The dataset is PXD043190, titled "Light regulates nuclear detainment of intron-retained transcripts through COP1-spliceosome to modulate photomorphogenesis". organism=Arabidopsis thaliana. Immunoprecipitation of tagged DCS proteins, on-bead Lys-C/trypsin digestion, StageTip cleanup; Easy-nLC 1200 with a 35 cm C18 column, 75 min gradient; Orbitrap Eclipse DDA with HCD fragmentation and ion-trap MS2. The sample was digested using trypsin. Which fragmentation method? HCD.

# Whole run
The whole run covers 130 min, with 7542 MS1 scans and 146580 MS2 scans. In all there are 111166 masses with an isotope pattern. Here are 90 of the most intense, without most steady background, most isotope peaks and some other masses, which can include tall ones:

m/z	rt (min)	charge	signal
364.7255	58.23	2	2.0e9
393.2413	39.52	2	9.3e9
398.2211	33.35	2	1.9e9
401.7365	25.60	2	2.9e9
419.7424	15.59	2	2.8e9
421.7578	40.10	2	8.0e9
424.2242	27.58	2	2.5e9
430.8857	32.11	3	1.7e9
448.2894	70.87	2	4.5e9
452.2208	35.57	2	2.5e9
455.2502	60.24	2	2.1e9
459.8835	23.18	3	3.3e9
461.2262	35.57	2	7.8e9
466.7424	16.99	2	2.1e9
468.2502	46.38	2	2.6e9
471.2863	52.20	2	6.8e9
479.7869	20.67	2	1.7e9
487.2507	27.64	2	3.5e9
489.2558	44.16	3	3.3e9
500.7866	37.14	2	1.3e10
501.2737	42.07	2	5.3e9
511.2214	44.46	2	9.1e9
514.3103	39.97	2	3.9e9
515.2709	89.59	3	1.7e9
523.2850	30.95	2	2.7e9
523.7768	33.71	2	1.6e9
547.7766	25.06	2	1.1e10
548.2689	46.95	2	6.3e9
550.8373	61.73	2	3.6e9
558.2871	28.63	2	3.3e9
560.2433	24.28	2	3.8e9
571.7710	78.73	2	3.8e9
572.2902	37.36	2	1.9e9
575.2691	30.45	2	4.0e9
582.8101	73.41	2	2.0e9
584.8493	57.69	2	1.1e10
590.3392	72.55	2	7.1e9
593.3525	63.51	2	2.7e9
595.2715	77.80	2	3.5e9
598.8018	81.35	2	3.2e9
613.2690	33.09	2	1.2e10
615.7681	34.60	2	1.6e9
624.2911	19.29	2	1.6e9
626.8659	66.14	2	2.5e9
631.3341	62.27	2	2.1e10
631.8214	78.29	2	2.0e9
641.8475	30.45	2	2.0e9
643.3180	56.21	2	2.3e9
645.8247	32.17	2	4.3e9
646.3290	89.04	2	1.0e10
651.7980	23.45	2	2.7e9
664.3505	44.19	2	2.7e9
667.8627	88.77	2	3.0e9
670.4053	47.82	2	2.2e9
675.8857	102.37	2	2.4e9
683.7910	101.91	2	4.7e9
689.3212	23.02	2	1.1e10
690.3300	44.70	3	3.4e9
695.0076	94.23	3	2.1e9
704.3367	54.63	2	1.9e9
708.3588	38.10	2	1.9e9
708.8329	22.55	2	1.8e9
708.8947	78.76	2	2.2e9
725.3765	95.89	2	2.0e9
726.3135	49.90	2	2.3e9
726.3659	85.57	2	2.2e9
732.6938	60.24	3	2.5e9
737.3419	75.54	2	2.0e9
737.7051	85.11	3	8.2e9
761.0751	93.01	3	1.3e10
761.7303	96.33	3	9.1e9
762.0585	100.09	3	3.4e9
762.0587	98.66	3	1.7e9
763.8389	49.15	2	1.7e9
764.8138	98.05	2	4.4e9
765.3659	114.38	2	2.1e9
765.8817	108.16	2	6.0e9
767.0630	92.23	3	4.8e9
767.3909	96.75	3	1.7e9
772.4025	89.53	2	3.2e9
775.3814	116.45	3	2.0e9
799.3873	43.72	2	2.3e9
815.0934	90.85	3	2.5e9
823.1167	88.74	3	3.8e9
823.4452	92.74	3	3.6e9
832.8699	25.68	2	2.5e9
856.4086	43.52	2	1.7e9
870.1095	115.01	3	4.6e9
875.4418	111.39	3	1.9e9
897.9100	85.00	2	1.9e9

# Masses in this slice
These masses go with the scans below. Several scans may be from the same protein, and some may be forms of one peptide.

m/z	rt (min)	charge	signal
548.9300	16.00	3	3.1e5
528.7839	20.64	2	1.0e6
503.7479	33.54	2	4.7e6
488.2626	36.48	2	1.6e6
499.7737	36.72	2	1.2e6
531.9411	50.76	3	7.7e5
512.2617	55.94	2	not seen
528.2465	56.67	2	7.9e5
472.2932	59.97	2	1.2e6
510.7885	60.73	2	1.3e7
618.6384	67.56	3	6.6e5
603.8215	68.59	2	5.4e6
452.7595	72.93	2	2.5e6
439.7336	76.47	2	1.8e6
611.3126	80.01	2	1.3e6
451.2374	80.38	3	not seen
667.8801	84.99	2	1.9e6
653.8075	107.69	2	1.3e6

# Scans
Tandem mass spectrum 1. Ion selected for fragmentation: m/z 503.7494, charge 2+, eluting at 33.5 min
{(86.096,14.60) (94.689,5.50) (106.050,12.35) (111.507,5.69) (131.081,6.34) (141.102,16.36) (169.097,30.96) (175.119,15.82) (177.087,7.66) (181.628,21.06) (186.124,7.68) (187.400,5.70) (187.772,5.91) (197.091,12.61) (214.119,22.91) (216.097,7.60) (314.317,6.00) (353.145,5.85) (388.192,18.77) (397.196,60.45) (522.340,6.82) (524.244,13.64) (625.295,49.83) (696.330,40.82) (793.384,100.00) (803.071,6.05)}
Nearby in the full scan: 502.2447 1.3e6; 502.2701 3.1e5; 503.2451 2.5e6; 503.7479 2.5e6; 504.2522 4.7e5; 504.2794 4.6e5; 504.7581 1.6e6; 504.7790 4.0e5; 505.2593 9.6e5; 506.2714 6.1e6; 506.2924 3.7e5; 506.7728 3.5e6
Sequences that fit:
1. VNPATSFDR 99%
Protein: Phytyl ester synthase 1, chloroplastic (PES1, Q9ZVN2)
What each peak is:
{(86.096,14.60)(?) (94.689,5.50)(?) (106.050,12.35)(?) (111.507,5.69)(?) (131.081,6.34)(?) (141.102,16.36)(internal PA-CO) (169.097,30.96)(internal PA) (175.119,15.82)(y1) (177.087,7.66)(?) (181.628,21.06)(?) (186.124,7.68)(a2) (187.400,5.70)(?) (187.772,5.91)(?) (197.091,12.61)(b2-NH3) (214.119,22.91)(b2) (216.097,7.60)(?) (314.317,6.00)(?) (353.145,5.85)(?) (388.192,18.77)(y7-H2O++) (397.196,60.45)(y7++) (522.340,6.82)(?) (524.244,13.64)(y4) (625.295,49.83)(y5) (696.330,40.82)(y6) (793.384,100.00)(y7) (803.071,6.05)(?)}

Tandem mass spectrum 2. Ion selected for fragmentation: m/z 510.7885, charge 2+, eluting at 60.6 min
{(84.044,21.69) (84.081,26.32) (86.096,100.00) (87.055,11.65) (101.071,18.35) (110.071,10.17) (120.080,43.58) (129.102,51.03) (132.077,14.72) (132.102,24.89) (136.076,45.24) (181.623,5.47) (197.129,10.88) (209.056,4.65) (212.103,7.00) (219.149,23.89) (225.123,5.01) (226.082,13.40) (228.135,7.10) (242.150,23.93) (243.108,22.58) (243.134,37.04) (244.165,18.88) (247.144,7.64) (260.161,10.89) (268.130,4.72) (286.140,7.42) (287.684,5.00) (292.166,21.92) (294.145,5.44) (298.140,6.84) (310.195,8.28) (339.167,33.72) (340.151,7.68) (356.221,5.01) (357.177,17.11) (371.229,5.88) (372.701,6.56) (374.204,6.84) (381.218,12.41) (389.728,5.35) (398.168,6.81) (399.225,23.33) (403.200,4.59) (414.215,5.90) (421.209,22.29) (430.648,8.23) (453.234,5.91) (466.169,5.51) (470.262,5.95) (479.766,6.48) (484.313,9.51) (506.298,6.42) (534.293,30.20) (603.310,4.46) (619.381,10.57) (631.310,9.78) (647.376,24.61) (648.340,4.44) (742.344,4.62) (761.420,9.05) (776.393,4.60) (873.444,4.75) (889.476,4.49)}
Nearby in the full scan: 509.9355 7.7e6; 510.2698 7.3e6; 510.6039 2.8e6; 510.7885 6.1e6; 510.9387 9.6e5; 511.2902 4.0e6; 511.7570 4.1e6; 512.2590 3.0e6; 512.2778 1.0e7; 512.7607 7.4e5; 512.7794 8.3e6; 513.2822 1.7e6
Sequences that fit:
1. YKELINQL 99%
Protein: Small ribosomal subunit protein uS15c (rps15, P56805)
What each peak is:
{(84.044,21.69)(Imm-E-H2O) (84.081,26.32)(Imm-K-NH3) (86.096,100.00)(Imm-L/I) (87.055,11.65)(Imm-N) (101.071,18.35)(Imm-Q) (110.071,10.17)(?) (120.080,43.58)(?) (129.102,51.03)(?) (132.077,14.72)(?) (132.102,24.89)(y1) (136.076,45.24)(Imm-Y) (181.623,5.47)(?) (197.129,10.88)(?) (209.056,4.65)(?) (212.103,7.00)(?) (219.149,23.89)(?) (225.123,5.01)(?) (226.082,13.40)(?) (228.135,7.10)(internal IN) (242.150,23.93)(y2-H2O) (243.108,22.58)(internal NQ) (243.134,37.04)(y2-NH3) (244.165,18.88)(?) (247.144,7.64)(?) (260.161,10.89)(y2) (268.130,4.72)(?) (286.140,7.42)(?) (287.684,5.00)(?) (292.166,21.92)(b2) (294.145,5.44)(?) (298.140,6.84)(?) (310.195,8.28)(?) (339.167,33.72)(?) (340.151,7.68)(?) (356.221,5.01)(internal ELI) (357.177,17.11)(y3-NH3) (371.229,5.88)(internal KEL) (372.701,6.56)(b6-NH3++) (374.204,6.84)(y3) (381.218,12.41)(b6++) (389.728,5.35)(?) (398.168,6.81)(?) (399.225,23.33)(?) (403.200,4.59)(b3-H2O) (414.215,5.90)(?) (421.209,22.29)(b3) (430.648,8.23)(?) (453.234,5.91)(?) (466.169,5.51)(?) (470.262,5.95)(y4-NH3) (479.766,6.48)(?) (484.313,9.51)(internal KELI) (506.298,6.42)(a4) (534.293,30.20)(b4) (603.310,4.46)(?) (619.381,10.57)(a5) (631.310,9.78)(?) (647.376,24.61)(b5) (648.340,4.44)(?) (742.344,4.62)(?) (761.420,9.05)(b6) (776.393,4.60)(?) (873.444,4.75)(?) (889.476,4.49)(b7)}

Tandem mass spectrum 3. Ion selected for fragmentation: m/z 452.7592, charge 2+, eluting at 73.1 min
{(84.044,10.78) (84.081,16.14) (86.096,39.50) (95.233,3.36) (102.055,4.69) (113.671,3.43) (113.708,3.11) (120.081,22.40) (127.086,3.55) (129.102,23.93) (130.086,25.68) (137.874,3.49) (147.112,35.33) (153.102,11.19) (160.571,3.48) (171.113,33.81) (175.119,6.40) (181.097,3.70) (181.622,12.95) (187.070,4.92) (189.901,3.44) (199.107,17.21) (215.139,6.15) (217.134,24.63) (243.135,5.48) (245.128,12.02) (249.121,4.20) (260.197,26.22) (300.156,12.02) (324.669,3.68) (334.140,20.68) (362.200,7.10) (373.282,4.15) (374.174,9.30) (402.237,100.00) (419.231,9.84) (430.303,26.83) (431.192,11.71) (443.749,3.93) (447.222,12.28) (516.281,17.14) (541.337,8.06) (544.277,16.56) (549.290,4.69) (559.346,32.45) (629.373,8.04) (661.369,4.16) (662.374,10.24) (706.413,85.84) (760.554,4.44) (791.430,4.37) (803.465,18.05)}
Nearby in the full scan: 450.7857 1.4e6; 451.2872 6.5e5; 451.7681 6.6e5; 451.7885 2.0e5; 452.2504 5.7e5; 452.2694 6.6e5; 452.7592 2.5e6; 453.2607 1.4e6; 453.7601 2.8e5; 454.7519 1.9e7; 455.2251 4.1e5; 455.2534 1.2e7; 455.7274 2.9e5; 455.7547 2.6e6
Sequences that fit:
1. TPFEGLLK 99%
Protein: Phytyl ester synthase 1, chloroplastic (PES1, Q9ZVN2)
What each peak is:
{(84.044,10.78)(Imm-E-H2O) (84.081,16.14)(Imm-K-NH3) (86.096,39.50)(Imm-L/I) (95.233,3.36)(?) (102.055,4.69)(Imm-E) (113.671,3.43)(?) (113.708,3.11)(?) (120.081,22.40)(Imm-F) (127.086,3.55)(?) (129.102,23.93)(y1-H2O) (130.086,25.68)(y1-NH3) (137.874,3.49)(?) (147.112,35.33)(y1) (153.102,11.19)(?) (160.571,3.48)(?) (171.113,33.81)(a2) (175.119,6.40)(?) (181.097,3.70)(b2-H2O) (181.622,12.95)(?) (187.070,4.92)(internal EG) (189.901,3.44)(?) (199.107,17.21)(b2) (215.139,6.15)(?) (217.134,24.63)(internal PF-CO) (243.135,5.48)(?) (245.128,12.02)(internal PF) (249.121,4.20)(?) (260.197,26.22)(y2) (300.156,12.02)(internal EGL) (324.669,3.68)(?) (334.140,20.68)(internal FEG) (362.200,7.10)(?) (373.282,4.15)(y3) (374.174,9.30)(internal PFE) (402.237,100.00)(y7++) (419.231,9.84)(?) (430.303,26.83)(y4) (431.192,11.71)(internal PFEG) (443.749,3.93)(?) (447.222,12.28)(internal FEGL) (516.281,17.14)(?) (541.337,8.06)(y5-H2O) (544.277,16.56)(internal PFEGL) (549.290,4.69)(?) (559.346,32.45)(y5) (629.373,8.04)(?) (661.369,4.16)(?) (662.374,10.24)(?) (706.413,85.84)(y6) (760.554,4.44)(?) (791.430,4.37)(?) (803.465,18.05)(y7)}

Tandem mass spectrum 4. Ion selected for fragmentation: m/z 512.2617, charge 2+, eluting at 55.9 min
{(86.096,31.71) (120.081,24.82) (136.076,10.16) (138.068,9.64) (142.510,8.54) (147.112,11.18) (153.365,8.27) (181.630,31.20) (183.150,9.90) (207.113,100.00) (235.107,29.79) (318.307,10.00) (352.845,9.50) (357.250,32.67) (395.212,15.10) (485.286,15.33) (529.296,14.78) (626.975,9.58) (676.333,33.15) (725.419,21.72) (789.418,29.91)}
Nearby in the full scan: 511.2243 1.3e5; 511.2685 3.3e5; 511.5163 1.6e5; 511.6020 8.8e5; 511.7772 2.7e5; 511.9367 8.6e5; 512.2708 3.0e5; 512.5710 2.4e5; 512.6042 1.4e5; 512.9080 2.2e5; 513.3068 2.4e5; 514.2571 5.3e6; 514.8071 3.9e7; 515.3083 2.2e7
Sequences that fit:
1. SFIM[Oxidation]GDPIK 99%
Protein: Phytyl ester synthase 1, chloroplastic (PES1, Q9ZVN2)
What each peak is:
{(86.096,31.71)(Imm-L/I) (120.081,24.82)(Imm-F) (136.076,10.16)(?) (138.068,9.64)(?) (142.510,8.54)(?) (147.112,11.18)(y1) (153.365,8.27)(?) (181.630,31.20)(?) (183.150,9.90)(?) (207.113,100.00)(a2) (235.107,29.79)(b2) (318.307,10.00)(?) (352.845,9.50)(?) (357.250,32.67)(y3) (395.212,15.10)(y7++) (485.286,15.33)(?) (529.296,14.78)(y5) (626.975,9.58)(?) (676.333,33.15)(y6) (725.419,21.72)(y7-CH4SO) (789.418,29.91)(y7)}

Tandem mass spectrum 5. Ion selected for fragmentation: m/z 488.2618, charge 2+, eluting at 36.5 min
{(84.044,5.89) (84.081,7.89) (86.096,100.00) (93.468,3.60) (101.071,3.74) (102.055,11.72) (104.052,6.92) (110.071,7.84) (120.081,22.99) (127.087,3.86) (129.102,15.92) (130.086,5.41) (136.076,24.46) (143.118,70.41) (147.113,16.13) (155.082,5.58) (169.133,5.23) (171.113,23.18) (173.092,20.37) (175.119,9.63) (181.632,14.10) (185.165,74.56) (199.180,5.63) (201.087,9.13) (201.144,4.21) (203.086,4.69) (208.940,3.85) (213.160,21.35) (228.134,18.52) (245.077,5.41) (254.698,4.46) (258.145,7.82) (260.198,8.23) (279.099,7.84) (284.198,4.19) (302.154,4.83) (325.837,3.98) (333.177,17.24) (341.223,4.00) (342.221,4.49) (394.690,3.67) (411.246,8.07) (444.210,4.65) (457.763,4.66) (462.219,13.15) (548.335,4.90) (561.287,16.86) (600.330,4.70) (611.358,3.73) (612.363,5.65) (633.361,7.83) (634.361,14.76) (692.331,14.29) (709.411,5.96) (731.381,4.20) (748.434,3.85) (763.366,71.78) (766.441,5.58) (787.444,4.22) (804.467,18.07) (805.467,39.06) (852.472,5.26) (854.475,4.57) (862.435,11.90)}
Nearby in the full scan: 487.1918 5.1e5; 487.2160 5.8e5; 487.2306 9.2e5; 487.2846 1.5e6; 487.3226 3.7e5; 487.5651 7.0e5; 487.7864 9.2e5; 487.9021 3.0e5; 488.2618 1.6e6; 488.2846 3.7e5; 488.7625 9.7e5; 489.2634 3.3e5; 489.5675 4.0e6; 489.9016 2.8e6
Sequences that fit:
1. LVAMVEGEK 99%
Protein: SH3 domain-containing protein 3 (SH3P3, Q8L7W0)
What each peak is:
{(84.044,5.89)(Imm-E-H2O) (84.081,7.89)(Imm-K-NH3) (86.096,100.00)(Imm-L/I) (93.468,3.60)(?) (101.071,3.74)(?) (102.055,11.72)(Imm-E) (104.052,6.92)(Imm-M) (110.071,7.84)(?) (120.081,22.99)(?) (127.087,3.86)(?) (129.102,15.92)(y1-H2O) (130.086,5.41)(y1-NH3) (136.076,24.46)(?) (143.118,70.41)(internal VA-CO) (147.113,16.13)(y1) (155.082,5.58)(?) (169.133,5.23)(?) (171.113,23.18)(internal VA) (173.092,20.37)(?) (175.119,9.63)(?) (181.632,14.10)(?) (185.165,74.56)(a2) (199.180,5.63)(?) (201.087,9.13)(?) (201.144,4.21)(?) (203.086,4.69)(internal AM) (208.940,3.85)(?) (213.160,21.35)(b2) (228.134,18.52)(?) (245.077,5.41)(?) (254.698,4.46)(?) (258.145,7.82)(y2-H2O) (260.198,8.23)(?) (279.099,7.84)(?) (284.198,4.19)(b3) (302.154,4.83)(internal VAM) (325.837,3.98)(?) (333.177,17.24)(y3) (341.223,4.00)(?) (342.221,4.49)(?) (394.690,3.67)(?) (411.246,8.07)(?) (444.210,4.65)(y4-H2O) (457.763,4.66)(?) (462.219,13.15)(y4) (548.335,4.90)(?) (561.287,16.86)(y5) (600.330,4.70)(?) (611.358,3.73)(?) (612.363,5.65)(?) (633.361,7.83)(?) (634.361,14.76)(?) (692.331,14.29)(y6) (709.411,5.96)(?) (731.381,4.20)(?) (748.434,3.85)(?) (763.366,71.78)(y7) (766.441,5.58)(?) (787.444,4.22)(?) (804.467,18.07)(?) (805.467,39.06)(?) (852.472,5.26)(?) (854.475,4.57)(?) (862.435,11.90)(y8)}

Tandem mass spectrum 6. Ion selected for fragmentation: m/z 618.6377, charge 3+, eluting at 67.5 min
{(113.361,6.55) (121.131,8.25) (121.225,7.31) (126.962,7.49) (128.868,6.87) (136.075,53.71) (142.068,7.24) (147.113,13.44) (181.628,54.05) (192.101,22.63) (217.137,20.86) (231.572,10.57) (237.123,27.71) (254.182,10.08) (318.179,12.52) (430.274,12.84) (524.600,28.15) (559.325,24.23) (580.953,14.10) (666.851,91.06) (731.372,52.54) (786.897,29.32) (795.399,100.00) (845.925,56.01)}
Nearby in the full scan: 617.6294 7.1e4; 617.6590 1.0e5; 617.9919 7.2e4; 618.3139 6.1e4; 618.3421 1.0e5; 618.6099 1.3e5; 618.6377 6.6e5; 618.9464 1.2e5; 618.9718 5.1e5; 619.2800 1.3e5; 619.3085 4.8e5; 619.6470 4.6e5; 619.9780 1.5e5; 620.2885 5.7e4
Sequences that fit:
1. YTQEPERDYLEAAIR 90%
Protein: Probable pre-mRNA-splicing factor ATP-dependent RNA helicase DEAH2 (At3g62310, Q9LZQ9) (or a close relative)
What each peak is:
{(113.361,6.55)(?) (121.131,8.25)(?) (121.225,7.31)(?) (126.962,7.49)(?) (128.868,6.87)(?) (136.075,53.71)(Imm-Y) (142.068,7.24)(?) (147.113,13.44)(?) (181.628,54.05)(?) (192.101,22.63)(?) (217.137,20.86)(?) (231.572,10.57)(?) (237.123,27.71)(a2) (254.182,10.08)(?) (318.179,12.52)(?) (430.274,12.84)(y4) (524.600,28.15)(?) (559.325,24.23)(y5) (580.953,14.10)(?) (666.851,91.06)(y11++) (731.372,52.54)(y12++) (786.897,29.32)(?) (795.399,100.00)(y13++) (845.925,56.01)(y14++)}

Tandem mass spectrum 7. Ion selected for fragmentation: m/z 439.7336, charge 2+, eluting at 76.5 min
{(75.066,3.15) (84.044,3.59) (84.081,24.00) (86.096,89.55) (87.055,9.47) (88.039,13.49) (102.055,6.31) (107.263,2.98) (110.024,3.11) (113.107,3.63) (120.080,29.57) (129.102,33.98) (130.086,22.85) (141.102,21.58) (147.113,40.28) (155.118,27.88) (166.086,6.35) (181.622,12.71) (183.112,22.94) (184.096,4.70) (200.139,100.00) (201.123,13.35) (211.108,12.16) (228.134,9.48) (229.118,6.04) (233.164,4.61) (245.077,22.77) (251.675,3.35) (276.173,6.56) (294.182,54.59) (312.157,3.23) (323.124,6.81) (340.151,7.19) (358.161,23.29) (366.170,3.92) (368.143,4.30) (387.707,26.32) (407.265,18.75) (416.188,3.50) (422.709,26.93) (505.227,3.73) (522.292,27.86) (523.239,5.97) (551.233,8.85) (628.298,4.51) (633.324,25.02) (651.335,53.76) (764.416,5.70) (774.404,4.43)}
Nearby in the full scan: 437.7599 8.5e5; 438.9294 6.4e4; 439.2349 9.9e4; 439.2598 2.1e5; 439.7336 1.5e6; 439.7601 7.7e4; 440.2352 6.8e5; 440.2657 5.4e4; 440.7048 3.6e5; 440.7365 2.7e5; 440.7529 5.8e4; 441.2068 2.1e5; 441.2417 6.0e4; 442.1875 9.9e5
Sequences that fit:
1. NIEDLFK 99%
Protein: Inositol phosphorylceramide glucuronosyltransferase 1 (IPUT1, Q8GWB7)
What each peak is:
{(75.066,3.15)(?) (84.044,3.59)(Imm-E-H2O) (84.081,24.00)(Imm-K-NH3) (86.096,89.55)(Imm-L/I) (87.055,9.47)(a1) (88.039,13.49)(Imm-D) (102.055,6.31)(Imm-E) (107.263,2.98)(?) (110.024,3.11)(?) (113.107,3.63)(?) (120.080,29.57)(Imm-F) (129.102,33.98)(y1-H2O) (130.086,22.85)(y1-NH3) (141.102,21.58)(?) (147.113,40.28)(y1) (155.118,27.88)(?) (166.086,6.35)(?) (181.622,12.71)(?) (183.112,22.94)(?) (184.096,4.70)(?) (200.139,100.00)(a2) (201.123,13.35)(internal DL-CO) (211.108,12.16)(b2-NH3) (228.134,9.48)(b2) (229.118,6.04)(internal DL) (233.164,4.61)(?) (245.077,22.77)(internal ED) (251.675,3.35)(?) (276.173,6.56)(y2-H2O) (294.182,54.59)(y2) (312.157,3.23)(?) (323.124,6.81)(?) (340.151,7.19)(b3-NH3) (358.161,23.29)(internal IED) (366.170,3.92)(?) (368.143,4.30)(?) (387.707,26.32)(?) (407.265,18.75)(y3) (416.188,3.50)(?) (422.709,26.93)(?) (505.227,3.73)(internal EDLF) (522.292,27.86)(y4) (523.239,5.97)(?) (551.233,8.85)(?) (628.298,4.51)(?) (633.324,25.02)(y5-H2O) (651.335,53.76)(y5) (764.416,5.70)(y6) (774.404,4.43)(?)}

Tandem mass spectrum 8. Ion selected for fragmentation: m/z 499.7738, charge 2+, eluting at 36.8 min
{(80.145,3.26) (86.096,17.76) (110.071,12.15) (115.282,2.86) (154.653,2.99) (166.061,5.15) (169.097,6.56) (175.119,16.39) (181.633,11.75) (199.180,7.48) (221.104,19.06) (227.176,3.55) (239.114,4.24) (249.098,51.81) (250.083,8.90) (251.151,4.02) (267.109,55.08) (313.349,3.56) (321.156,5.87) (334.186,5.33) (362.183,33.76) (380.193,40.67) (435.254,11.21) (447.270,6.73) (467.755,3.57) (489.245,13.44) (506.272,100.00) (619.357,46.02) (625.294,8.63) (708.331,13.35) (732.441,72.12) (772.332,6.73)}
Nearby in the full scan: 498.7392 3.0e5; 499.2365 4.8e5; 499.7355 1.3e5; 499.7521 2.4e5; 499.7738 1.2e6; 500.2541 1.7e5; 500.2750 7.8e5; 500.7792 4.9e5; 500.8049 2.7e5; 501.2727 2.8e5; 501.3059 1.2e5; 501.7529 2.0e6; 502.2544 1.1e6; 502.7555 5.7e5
Sequences that fit:
1. EHLIPAYR 99%
Protein: Exocyst subunit Exo70 family protein (AT9943_LOCUS3864, A0A7G2E4G3)
What each peak is:
{(80.145,3.26)(?) (86.096,17.76)(Imm-L/I) (110.071,12.15)(Imm-H) (115.282,2.86)(?) (154.653,2.99)(?) (166.061,5.15)(?) (169.097,6.56)(internal PA) (175.119,16.39)(y1) (181.633,11.75)(?) (199.180,7.48)(internal LI-CO) (221.104,19.06)(?) (227.176,3.55)(internal LI) (239.114,4.24)(a2) (249.098,51.81)(b2-H2O) (250.083,8.90)(?) (251.151,4.02)(internal HL) (267.109,55.08)(b2) (313.349,3.56)(?) (321.156,5.87)(y2-NH3) (334.186,5.33)(?) (362.183,33.76)(b3-H2O) (380.193,40.67)(b3) (435.254,11.21)(y7++) (447.270,6.73)(?) (467.755,3.57)(?) (489.245,13.44)(y4-NH3) (506.272,100.00)(y4) (619.357,46.02)(y5) (625.294,8.63)(?) (708.331,13.35)(?) (732.441,72.12)(y6) (772.332,6.73)(?)}

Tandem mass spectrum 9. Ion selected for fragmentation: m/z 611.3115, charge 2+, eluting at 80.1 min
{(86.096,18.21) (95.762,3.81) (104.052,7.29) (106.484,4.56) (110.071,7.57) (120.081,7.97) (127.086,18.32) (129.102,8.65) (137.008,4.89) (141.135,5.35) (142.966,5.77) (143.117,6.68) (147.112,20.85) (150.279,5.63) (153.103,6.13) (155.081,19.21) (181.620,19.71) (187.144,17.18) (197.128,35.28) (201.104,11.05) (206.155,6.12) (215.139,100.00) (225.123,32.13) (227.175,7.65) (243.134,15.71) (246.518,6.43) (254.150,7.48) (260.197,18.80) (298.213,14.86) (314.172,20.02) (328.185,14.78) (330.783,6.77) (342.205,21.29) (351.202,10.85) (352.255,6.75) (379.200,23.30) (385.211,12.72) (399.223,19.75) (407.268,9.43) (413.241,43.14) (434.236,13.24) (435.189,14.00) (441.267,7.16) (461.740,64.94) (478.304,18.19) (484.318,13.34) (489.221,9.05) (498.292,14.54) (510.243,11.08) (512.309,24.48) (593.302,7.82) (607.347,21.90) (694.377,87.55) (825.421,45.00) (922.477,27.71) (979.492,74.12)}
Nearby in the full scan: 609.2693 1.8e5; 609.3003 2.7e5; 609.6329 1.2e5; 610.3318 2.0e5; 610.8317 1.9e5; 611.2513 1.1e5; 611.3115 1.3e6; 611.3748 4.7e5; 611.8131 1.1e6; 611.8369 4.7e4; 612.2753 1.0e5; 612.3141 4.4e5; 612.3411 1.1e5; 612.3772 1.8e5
Sequences that fit:
1. ELGPMSEAFIK 99%
Protein: Phytyl ester synthase 1, chloroplastic (PES1, Q9ZVN2)
What each peak is:
{(86.096,18.21)(Imm-L/I) (95.762,3.81)(?) (104.052,7.29)(Imm-M) (106.484,4.56)(?) (110.071,7.57)(?) (120.081,7.97)(Imm-F) (127.086,18.32)(internal GP-CO) (129.102,8.65)(y1-H2O) (137.008,4.89)(?) (141.135,5.35)(?) (142.966,5.77)(?) (143.117,6.68)(?) (147.112,20.85)(y1) (150.279,5.63)(?) (153.103,6.13)(?) (155.081,19.21)(internal GP) (181.620,19.71)(?) (187.144,17.18)(?) (197.128,35.28)(?) (201.104,11.05)(?) (206.155,6.12)(?) (215.139,100.00)(a2) (225.123,32.13)(b2-H2O) (227.175,7.65)(?) (243.134,15.71)(b2) (246.518,6.43)(?) (254.150,7.48)(?) (260.197,18.80)(y2) (298.213,14.86)(?) (314.172,20.02)(?) (328.185,14.78)(?) (330.783,6.77)(?) (342.205,21.29)(?) (351.202,10.85)(?) (352.255,6.75)(?) (379.200,23.30)(b4-H2O) (385.211,12.72)(?) (399.223,19.75)(?) (407.268,9.43)(y3) (413.241,43.14)(?) (434.236,13.24)(?) (435.189,14.00)(internal SEAF) (441.267,7.16)(?) (461.740,64.94)(y8++) (478.304,18.19)(y4) (484.318,13.34)(?) (489.221,9.05)(?) (498.292,14.54)(?) (510.243,11.08)(b5-H2O) (512.309,24.48)(?) (593.302,7.82)(?) (607.347,21.90)(y5) (694.377,87.55)(y6) (825.421,45.00)(y7) (922.477,27.71)(y8) (979.492,74.12)(y9)}

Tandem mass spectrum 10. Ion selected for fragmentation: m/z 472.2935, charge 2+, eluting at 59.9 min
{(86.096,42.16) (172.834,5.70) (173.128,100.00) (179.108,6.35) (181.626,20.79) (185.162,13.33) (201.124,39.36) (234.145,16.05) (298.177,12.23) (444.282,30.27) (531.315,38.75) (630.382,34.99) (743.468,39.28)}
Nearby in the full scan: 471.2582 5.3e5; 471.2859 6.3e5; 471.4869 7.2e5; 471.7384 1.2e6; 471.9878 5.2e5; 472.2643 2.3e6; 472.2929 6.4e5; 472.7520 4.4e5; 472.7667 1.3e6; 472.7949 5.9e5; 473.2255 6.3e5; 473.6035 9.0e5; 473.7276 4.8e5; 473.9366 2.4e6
Sequences that fit:
1. SLLVSPISK 99%
Protein: Probable pre-mRNA-splicing factor ATP-dependent RNA helicase DEAH2 (At3g62310, Q9LZQ9) (or a close relative)
What each peak is:
{(86.096,42.16)(Imm-L/I) (172.834,5.70)(?) (173.128,100.00)(a2) (179.108,6.35)(?) (181.626,20.79)(?) (185.162,13.33)(?) (201.124,39.36)(b2) (234.145,16.05)(y2) (298.177,12.23)(internal SPI) (444.282,30.27)(y4) (531.315,38.75)(y5) (630.382,34.99)(y6) (743.468,39.28)(y7)}

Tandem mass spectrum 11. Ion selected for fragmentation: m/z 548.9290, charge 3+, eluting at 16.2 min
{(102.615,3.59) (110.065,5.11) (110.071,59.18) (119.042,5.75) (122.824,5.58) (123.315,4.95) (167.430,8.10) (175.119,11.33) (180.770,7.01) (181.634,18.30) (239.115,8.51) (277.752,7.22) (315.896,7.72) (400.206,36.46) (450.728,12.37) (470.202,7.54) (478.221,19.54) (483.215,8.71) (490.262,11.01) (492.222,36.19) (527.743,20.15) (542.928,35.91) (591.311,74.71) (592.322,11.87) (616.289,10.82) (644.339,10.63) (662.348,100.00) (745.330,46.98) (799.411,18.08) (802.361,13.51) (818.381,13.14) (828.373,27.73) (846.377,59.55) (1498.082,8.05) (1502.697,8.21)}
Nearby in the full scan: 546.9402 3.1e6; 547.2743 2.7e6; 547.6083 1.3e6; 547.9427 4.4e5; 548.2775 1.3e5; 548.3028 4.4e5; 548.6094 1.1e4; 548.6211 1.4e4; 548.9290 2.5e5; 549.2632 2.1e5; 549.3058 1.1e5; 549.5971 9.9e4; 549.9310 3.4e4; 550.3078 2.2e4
Sequences that fit:
1. MRQEAETHATEVSR 99%
Protein: SH3 domain-containing protein 3 (SH3P3, Q8L7W0)
What each peak is:
{(102.615,3.59)(?) (110.065,5.11)(?) (110.071,59.18)(Imm-H) (119.042,5.75)(?) (122.824,5.58)(?) (123.315,4.95)(?) (167.430,8.10)(?) (175.119,11.33)(y1) (180.770,7.01)(?) (181.634,18.30)(?) (239.115,8.51)(internal TH) (277.752,7.22)(?) (315.896,7.72)(?) (400.206,36.46)(y7++) (450.728,12.37)(y8++) (470.202,7.54)(?) (478.221,19.54)(?) (483.215,8.71)(b8-H2O++) (490.262,11.01)(y4) (492.222,36.19)(b8++) (527.743,20.15)(b9++) (542.928,35.91)(precursor-H2O+++) (591.311,74.71)(y5) (592.322,11.87)(?) (616.289,10.82)(b5) (644.339,10.63)(y6-H2O) (662.348,100.00)(y6) (745.330,46.98)(b6) (799.411,18.08)(y7) (802.361,13.51)(?) (818.381,13.14)(a7) (828.373,27.73)(b7-H2O) (846.377,59.55)(b7) (1498.082,8.05)(?) (1502.697,8.21)(?)}

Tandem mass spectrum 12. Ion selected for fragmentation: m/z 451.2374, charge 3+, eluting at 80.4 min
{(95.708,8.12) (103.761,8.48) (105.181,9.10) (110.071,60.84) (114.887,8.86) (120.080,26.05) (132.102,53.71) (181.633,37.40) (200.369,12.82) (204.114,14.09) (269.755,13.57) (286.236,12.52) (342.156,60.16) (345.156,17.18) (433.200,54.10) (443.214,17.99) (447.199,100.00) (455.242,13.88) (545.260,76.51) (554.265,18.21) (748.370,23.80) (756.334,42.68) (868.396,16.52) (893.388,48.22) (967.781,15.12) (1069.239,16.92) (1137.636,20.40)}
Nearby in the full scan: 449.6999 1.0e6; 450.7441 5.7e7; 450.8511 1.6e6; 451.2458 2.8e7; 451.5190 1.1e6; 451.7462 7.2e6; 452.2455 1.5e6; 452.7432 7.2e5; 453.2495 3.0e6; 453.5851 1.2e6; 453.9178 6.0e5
Sequences that fit:
1. FGHIEGDHLTLL 99%
Protein: Probable pre-mRNA-splicing factor ATP-dependent RNA helicase DEAH2 (At3g62310, Q9LZQ9)
What each peak is:
{(95.708,8.12)(?) (103.761,8.48)(?) (105.181,9.10)(?) (110.071,60.84)(Imm-H) (114.887,8.86)(?) (120.080,26.05)(Imm-F) (132.102,53.71)(y1) (181.633,37.40)(?) (200.369,12.82)(?) (204.114,14.09)(?) (269.755,13.57)(?) (286.236,12.52)(?) (342.156,60.16)(b3) (345.156,17.18)(?) (433.200,54.10)(?) (443.214,17.99)(?) (447.199,100.00)(b8++) (455.242,13.88)(b4) (545.260,76.51)(b10-H2O++) (554.265,18.21)(b10++) (748.370,23.80)(?) (756.334,42.68)(b7) (868.396,16.52)(?) (893.388,48.22)(b8) (967.781,15.12)(?) (1069.239,16.92)(?) (1137.636,20.40)(?)}

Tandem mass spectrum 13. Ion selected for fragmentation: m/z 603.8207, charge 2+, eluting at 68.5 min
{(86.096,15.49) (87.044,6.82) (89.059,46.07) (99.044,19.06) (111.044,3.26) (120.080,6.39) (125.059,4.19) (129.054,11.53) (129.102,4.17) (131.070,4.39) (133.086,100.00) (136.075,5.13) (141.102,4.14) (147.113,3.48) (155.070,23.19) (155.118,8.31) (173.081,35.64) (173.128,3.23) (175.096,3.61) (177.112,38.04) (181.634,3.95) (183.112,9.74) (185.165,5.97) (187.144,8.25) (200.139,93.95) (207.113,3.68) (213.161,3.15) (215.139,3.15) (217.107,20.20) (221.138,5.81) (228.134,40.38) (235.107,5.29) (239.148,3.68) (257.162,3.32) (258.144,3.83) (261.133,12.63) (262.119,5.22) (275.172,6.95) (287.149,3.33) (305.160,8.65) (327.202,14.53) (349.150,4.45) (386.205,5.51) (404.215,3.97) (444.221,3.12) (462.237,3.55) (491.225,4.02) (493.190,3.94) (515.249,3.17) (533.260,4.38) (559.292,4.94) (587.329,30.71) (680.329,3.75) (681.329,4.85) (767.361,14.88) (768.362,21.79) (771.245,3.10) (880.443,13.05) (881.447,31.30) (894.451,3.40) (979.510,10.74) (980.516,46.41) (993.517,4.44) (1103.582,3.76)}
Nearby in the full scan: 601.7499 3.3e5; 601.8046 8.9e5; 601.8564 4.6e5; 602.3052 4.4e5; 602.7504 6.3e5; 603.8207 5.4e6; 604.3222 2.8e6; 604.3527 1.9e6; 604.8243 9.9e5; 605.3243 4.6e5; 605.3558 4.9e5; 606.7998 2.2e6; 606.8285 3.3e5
Sequences that fit:
1. NIVISFEEQK 99%
Protein: Small ribosomal subunit protein uS15c (rps15, P56805)
What each peak is:
{(86.096,15.49)(Imm-L/I) (87.044,6.82)(?) (89.059,46.07)(?) (99.044,19.06)(?) (111.044,3.26)(?) (120.080,6.39)(Imm-F) (125.059,4.19)(?) (129.054,11.53)(?) (129.102,4.17)(y1-H2O) (131.070,4.39)(?) (133.086,100.00)(?) (136.075,5.13)(?) (141.102,4.14)(?) (147.113,3.48)(y1) (155.070,23.19)(?) (155.118,8.31)(?) (173.081,35.64)(?) (173.128,3.23)(?) (175.096,3.61)(?) (177.112,38.04)(?) (181.634,3.95)(?) (183.112,9.74)(?) (185.165,5.97)(?) (187.144,8.25)(?) (200.139,93.95)(a2) (207.113,3.68)(?) (213.161,3.15)(?) (215.139,3.15)(?) (217.107,20.20)(?) (221.138,5.81)(?) (228.134,40.38)(b2) (235.107,5.29)(?) (239.148,3.68)(?) (257.162,3.32)(y2-H2O) (258.144,3.83)(y2-NH3) (261.133,12.63)(?) (262.119,5.22)(?) (275.172,6.95)(y2) (287.149,3.33)(?) (305.160,8.65)(?) (327.202,14.53)(b3) (349.150,4.45)(?) (386.205,5.51)(y3-H2O) (404.215,3.97)(y3) (444.221,3.12)(?) (462.237,3.55)(?) (491.225,4.02)(?) (493.190,3.94)(internal SFEE) (515.249,3.17)(y4-H2O) (533.260,4.38)(y4) (559.292,4.94)(?) (587.329,30.71)(?) (680.329,3.75)(y5) (681.329,4.85)(?) (767.361,14.88)(y6) (768.362,21.79)(?) (771.245,3.10)(?) (880.443,13.05)(y7) (881.447,31.30)(?) (894.451,3.40)(?) (979.510,10.74)(y8) (980.516,46.41)(?) (993.517,4.44)(?) (1103.582,3.76)(?)}

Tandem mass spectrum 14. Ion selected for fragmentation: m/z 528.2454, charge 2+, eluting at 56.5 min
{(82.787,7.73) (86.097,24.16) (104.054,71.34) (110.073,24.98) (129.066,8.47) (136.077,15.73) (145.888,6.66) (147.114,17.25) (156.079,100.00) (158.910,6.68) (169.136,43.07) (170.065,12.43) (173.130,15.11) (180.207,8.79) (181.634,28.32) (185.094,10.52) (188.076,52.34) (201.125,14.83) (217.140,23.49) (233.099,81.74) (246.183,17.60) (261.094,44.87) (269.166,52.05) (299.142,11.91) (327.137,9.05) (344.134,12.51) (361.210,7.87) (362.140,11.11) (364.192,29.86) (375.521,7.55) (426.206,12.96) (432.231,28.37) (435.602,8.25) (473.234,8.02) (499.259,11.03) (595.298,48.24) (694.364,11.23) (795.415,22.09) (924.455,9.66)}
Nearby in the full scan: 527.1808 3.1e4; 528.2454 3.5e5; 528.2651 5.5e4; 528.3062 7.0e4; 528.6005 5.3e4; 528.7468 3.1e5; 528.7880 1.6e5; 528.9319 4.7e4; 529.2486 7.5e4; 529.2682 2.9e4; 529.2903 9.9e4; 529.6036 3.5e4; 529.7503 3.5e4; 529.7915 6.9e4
Sequences that fit:
1. METVYYIH 99%
Protein: hypothetical protein (At5g48790, A0A178UIU7)
What each peak is:
{(82.787,7.73)(?) (86.097,24.16)(Imm-L/I) (104.054,71.34)(Imm-M) (110.073,24.98)(Imm-H) (129.066,8.47)(?) (136.077,15.73)(Imm-Y) (145.888,6.66)(?) (147.114,17.25)(?) (156.079,100.00)(y1) (158.910,6.68)(?) (169.136,43.07)(?) (170.065,12.43)(?) (173.130,15.11)(internal TV-CO) (180.207,8.79)(?) (181.634,28.32)(?) (185.094,10.52)(?) (188.076,52.34)(?) (201.125,14.83)(internal TV) (217.140,23.49)(?) (233.099,81.74)(a2) (246.183,17.60)(?) (261.094,44.87)(b2) (269.166,52.05)(y2) (299.142,11.91)(internal YY-CO) (327.137,9.05)(internal YY) (344.134,12.51)(b3-H2O) (361.210,7.87)(?) (362.140,11.11)(b3) (364.192,29.86)(internal TVY) (375.521,7.55)(?) (426.206,12.96)(internal VYY) (432.231,28.37)(y3) (435.602,8.25)(?) (473.234,8.02)(?) (499.259,11.03)(?) (595.298,48.24)(y4) (694.364,11.23)(y5) (795.415,22.09)(y6) (924.455,9.66)(y7)}

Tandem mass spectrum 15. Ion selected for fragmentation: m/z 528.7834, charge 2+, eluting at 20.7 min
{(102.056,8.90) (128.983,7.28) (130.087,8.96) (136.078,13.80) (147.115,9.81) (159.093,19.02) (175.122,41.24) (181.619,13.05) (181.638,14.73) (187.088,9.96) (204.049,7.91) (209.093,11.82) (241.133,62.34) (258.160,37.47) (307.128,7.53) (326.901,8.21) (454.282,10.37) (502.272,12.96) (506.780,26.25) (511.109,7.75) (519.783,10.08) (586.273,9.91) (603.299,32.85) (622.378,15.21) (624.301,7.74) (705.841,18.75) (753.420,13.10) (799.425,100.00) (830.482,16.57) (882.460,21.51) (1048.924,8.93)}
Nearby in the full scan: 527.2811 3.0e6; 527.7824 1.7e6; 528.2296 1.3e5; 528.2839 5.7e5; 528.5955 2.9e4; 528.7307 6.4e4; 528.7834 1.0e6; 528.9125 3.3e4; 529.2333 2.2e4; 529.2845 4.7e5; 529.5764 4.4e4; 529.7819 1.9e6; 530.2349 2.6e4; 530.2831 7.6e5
Sequences that fit:
1. TRPVPAMER 99%
Protein: Inositol phosphorylceramide glucuronosyltransferase 1 (IPUT1, Q8GWB7)
What each peak is:
{(102.056,8.90)(Imm-E) (128.983,7.28)(?) (130.087,8.96)(?) (136.078,13.80)(?) (147.115,9.81)(?) (159.093,19.02)(?) (175.122,41.24)(y1) (181.619,13.05)(?) (181.638,14.73)(?) (187.088,9.96)(?) (204.049,7.91)(?) (209.093,11.82)(?) (241.133,62.34)(b2-NH3) (258.160,37.47)(b2) (307.128,7.53)(?) (326.901,8.21)(?) (454.282,10.37)(b4) (502.272,12.96)(?) (506.780,26.25)(?) (511.109,7.75)(?) (519.783,10.08)(precursor-H2O++) (586.273,9.91)(y5-NH3) (603.299,32.85)(y5) (622.378,15.21)(b6) (624.301,7.74)(?) (705.841,18.75)(?) (753.420,13.10)(b7) (799.425,100.00)(y7) (830.482,16.57)(?) (882.460,21.51)(b8) (1048.924,8.93)(?)}

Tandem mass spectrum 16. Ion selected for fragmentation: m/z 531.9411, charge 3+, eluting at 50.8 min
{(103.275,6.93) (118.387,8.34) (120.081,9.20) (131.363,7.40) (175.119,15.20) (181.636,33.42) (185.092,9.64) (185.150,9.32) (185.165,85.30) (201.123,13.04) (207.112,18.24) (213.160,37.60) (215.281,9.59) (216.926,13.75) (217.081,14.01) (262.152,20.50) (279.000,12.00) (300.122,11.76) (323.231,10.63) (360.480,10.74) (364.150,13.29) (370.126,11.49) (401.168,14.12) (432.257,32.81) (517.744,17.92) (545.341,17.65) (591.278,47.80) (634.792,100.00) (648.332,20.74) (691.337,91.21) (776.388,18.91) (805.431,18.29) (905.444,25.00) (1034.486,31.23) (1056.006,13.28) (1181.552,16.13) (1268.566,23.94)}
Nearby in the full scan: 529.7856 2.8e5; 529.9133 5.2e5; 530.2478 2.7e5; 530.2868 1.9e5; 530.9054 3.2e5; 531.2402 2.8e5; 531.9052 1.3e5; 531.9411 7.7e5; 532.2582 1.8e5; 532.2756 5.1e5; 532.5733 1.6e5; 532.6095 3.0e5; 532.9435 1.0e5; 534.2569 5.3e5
Sequences that fit:
1. IVISFEEQKEESR 99%
Protein: Small ribosomal subunit protein uS15c (rps15, P56805)
What each peak is:
{(103.275,6.93)(?) (118.387,8.34)(?) (120.081,9.20)(Imm-F) (131.363,7.40)(?) (175.119,15.20)(y1) (181.636,33.42)(?) (185.092,9.64)(?) (185.150,9.32)(?) (185.165,85.30)(a2) (201.123,13.04)(internal IS) (207.112,18.24)(?) (213.160,37.60)(b2) (215.281,9.59)(?) (216.926,13.75)(?) (217.081,14.01)(internal ES) (262.152,20.50)(y2) (279.000,12.00)(?) (300.122,11.76)(?) (323.231,10.63)(?) (360.480,10.74)(?) (364.150,13.29)(internal SFE) (370.126,11.49)(?) (401.168,14.12)(?) (432.257,32.81)(?) (517.744,17.92)(y8++) (545.341,17.65)(?) (591.278,47.80)(y9++) (634.792,100.00)(y10++) (648.332,20.74)(y5) (691.337,91.21)(y11++) (776.388,18.91)(y6) (805.431,18.29)(?) (905.444,25.00)(y7) (1034.486,31.23)(y8) (1056.006,13.28)(?) (1181.552,16.13)(y9) (1268.566,23.94)(y10)}

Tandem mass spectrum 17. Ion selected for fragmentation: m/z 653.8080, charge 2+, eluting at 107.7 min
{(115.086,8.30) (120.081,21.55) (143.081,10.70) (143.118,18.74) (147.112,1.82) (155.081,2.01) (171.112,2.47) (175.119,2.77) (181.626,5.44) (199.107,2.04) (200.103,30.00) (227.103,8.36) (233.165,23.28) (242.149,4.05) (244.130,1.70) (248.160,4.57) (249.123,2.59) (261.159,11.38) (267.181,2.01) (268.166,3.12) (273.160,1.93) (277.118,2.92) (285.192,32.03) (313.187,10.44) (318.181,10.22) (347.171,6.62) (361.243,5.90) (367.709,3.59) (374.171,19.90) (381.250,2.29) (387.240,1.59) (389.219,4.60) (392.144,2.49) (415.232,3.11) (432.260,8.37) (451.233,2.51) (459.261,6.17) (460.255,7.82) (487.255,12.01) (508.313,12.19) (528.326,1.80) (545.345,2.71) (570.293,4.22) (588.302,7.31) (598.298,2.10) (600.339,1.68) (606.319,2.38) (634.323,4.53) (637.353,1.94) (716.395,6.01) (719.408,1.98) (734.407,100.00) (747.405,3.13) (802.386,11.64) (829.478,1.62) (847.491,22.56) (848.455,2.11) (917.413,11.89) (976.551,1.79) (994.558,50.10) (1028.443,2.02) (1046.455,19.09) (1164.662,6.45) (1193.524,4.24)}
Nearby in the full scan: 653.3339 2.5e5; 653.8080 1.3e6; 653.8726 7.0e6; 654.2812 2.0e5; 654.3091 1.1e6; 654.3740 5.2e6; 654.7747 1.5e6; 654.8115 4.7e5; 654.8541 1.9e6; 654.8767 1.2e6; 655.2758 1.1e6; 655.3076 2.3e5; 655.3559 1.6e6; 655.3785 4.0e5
Sequences that fit:
1. LFEDFGFFER 95%
Protein: hypothetical protein (At5g48790, A0A178UIU7)
What each peak is:
{(115.086,8.30)(?) (120.081,21.55)(Imm-F) (143.081,10.70)(?) (143.118,18.74)(?) (147.112,1.82)(?) (155.081,2.01)(?) (171.112,2.47)(?) (175.119,2.77)(y1) (181.626,5.44)(?) (199.107,2.04)(?) (200.103,30.00)(?) (227.103,8.36)(?) (233.165,23.28)(a2) (242.149,4.05)(?) (244.130,1.70)(?) (248.160,4.57)(?) (249.123,2.59)(?) (261.159,11.38)(b2) (267.181,2.01)(?) (268.166,3.12)(?) (273.160,1.93)(?) (277.118,2.92)(?) (285.192,32.03)(?) (313.187,10.44)(?) (318.181,10.22)(?) (347.171,6.62)(?) (361.243,5.90)(?) (367.709,3.59)(?) (374.171,19.90)(?) (381.250,2.29)(?) (387.240,1.59)(?) (389.219,4.60)(?) (392.144,2.49)(?) (415.232,3.11)(?) (432.260,8.37)(?) (451.233,2.51)(y3) (459.261,6.17)(?) (460.255,7.82)(?) (487.255,12.01)(?) (508.313,12.19)(?) (528.326,1.80)(?) (545.345,2.71)(?) (570.293,4.22)(?) (588.302,7.31)(?) (598.298,2.10)(y4) (600.339,1.68)(?) (606.319,2.38)(?) (634.323,4.53)(?) (637.353,1.94)(?) (716.395,6.01)(?) (719.408,1.98)(?) (734.407,100.00)(?) (747.405,3.13)(?) (802.386,11.64)(y6) (829.478,1.62)(?) (847.491,22.56)(?) (848.455,2.11)(?) (917.413,11.89)(y7) (976.551,1.79)(?) (994.558,50.10)(?) (1028.443,2.02)(y8-H2O) (1046.455,19.09)(y8) (1164.662,6.45)(?) (1193.524,4.24)(y9)}

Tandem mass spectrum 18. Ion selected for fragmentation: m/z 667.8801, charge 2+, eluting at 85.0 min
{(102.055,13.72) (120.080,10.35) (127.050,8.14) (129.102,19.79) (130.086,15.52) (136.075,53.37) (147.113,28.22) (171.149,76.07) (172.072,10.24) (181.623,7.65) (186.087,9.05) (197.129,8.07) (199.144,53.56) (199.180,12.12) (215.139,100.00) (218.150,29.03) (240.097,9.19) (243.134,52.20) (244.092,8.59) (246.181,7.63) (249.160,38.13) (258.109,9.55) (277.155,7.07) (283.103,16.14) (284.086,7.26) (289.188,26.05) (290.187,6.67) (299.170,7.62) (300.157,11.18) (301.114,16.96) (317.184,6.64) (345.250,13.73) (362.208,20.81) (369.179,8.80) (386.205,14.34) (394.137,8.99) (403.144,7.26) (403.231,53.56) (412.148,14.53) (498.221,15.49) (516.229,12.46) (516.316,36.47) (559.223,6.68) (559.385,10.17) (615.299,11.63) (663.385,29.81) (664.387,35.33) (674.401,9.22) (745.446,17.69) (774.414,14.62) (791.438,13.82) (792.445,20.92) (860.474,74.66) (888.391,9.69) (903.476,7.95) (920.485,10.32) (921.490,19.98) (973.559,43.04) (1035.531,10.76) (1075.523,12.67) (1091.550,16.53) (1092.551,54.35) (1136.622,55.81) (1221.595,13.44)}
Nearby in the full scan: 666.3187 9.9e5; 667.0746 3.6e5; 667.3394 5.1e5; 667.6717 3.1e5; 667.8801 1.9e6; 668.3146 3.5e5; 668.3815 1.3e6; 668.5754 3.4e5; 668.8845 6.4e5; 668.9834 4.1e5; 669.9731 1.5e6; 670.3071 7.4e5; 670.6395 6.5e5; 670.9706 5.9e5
Sequences that fit:
1. VVYLDADTIVVK 99%
Protein: Inositol phosphorylceramide glucuronosyltransferase 1 (IPUT1, Q8GWB7)
What each peak is:
{(102.055,13.72)(?) (120.080,10.35)(?) (127.050,8.14)(?) (129.102,19.79)(y1-H2O) (130.086,15.52)(y1-NH3) (136.075,53.37)(Imm-Y) (147.113,28.22)(y1) (171.149,76.07)(a2) (172.072,10.24)(?) (181.623,7.65)(?) (186.087,9.05)(?) (197.129,8.07)(?) (199.144,53.56)(b2) (199.180,12.12)(?) (215.139,100.00)(?) (218.150,29.03)(?) (240.097,9.19)(?) (243.134,52.20)(?) (244.092,8.59)(?) (246.181,7.63)(y2) (249.160,38.13)(?) (258.109,9.55)(?) (277.155,7.07)(?) (283.103,16.14)(?) (284.086,7.26)(?) (289.188,26.05)(?) (290.187,6.67)(?) (299.170,7.62)(?) (300.157,11.18)(internal LDA) (301.114,16.96)(?) (317.184,6.64)(?) (345.250,13.73)(y3) (362.208,20.81)(b3) (369.179,8.80)(?) (386.205,14.34)(?) (394.137,8.99)(?) (403.144,7.26)(internal DADT) (403.231,53.56)(?) (412.148,14.53)(?) (498.221,15.49)(?) (516.229,12.46)(?) (516.316,36.47)(?) (559.223,6.68)(?) (559.385,10.17)(y5) (615.299,11.63)(?) (663.385,29.81)(?) (664.387,35.33)(?) (674.401,9.22)(?) (745.446,17.69)(y7) (774.414,14.62)(?) (791.438,13.82)(?) (792.445,20.92)(?) (860.474,74.66)(y8) (888.391,9.69)(?) (903.476,7.95)(?) (920.485,10.32)(?) (921.490,19.98)(?) (973.559,43.04)(y9) (1035.531,10.76)(?) (1075.523,12.67)(?) (1091.550,16.53)(?) (1092.551,54.35)(?) (1136.622,55.81)(y10) (1221.595,13.44)(?)}

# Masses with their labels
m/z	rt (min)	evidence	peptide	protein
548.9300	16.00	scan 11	MRQEAETHATEVSR	SH3P3
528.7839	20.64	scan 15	TRPVPAMER	IPUT1
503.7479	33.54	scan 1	VNPATSFDR	PES1
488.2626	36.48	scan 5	LVAMVEGEK	SH3P3
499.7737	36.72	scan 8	EHLIPAYR	Exocyst subunit Exo70 family protein (A0A7G2E4G3)
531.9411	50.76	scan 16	IVISFEEQKEESR	rps15
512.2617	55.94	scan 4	SFIM[Oxidation]GDPIK	PES1
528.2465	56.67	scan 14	METVYYIH	hypothetical protein (A0A178UIU7)
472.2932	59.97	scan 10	SLLVSPISK	At3g62310 (or a close relative)
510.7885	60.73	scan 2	YKELINQL	rps15
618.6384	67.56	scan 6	YTQEPERDYLEAAIR	At3g62310 (or a close relative)
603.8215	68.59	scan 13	NIVISFEEQK	rps15
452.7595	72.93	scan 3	TPFEGLLK	PES1
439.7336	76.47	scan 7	NIEDLFK	IPUT1
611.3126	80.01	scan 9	ELGPMSEAFIK	PES1
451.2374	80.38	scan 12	FGHIEGDHLTLL	At3g62310
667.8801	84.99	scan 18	VVYLDADTIVVK	IPUT1
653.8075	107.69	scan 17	LFEDFGFFER	hypothetical protein (A0A178UIU7)

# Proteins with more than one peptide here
- Scans 1, 3, 4 and 9: 4 peptides of Phytyl ester synthase 1, chloroplastic (PES1, Q9ZVN2). These scans cover residues 165-172, 219-227, 253-261 and 459-469 of its 704 residues.
- Scans 2, 13 and 16: 3 peptides of Small ribosomal subunit protein uS15c (rps15, P56805). These scans cover residues 4-17 and 73-80 of its 88 residues.
- Scans 5 and 11: 2 peptides of SH3 domain-containing protein 3 (SH3P3, Q8L7W0). These scans cover residues 163-176 and 233-241 of its 351 residues.
- Scans 6, 10 and 12: 3 peptides of Probable pre-mRNA-splicing factor ATP-dependent RNA helicase DEAH2 (At3g62310, Q9LZQ9). These scans cover residues 250-264, 382-390 and 544-555 of its 726 residues. 2 of the peptides could also come from a close relative.
- Scans 7, 15 and 18: 3 peptides of Inositol phosphorylceramide glucuronosyltransferase 1 (IPUT1, Q8GWB7). These scans cover residues 120-138 and 211-219 of its 537 residues.
- Scans 14 and 17: 2 peptides of hypothetical protein (At5g48790, A0A178UIU7). These scans cover residues 171-180 and 258-265 of its 316 residues.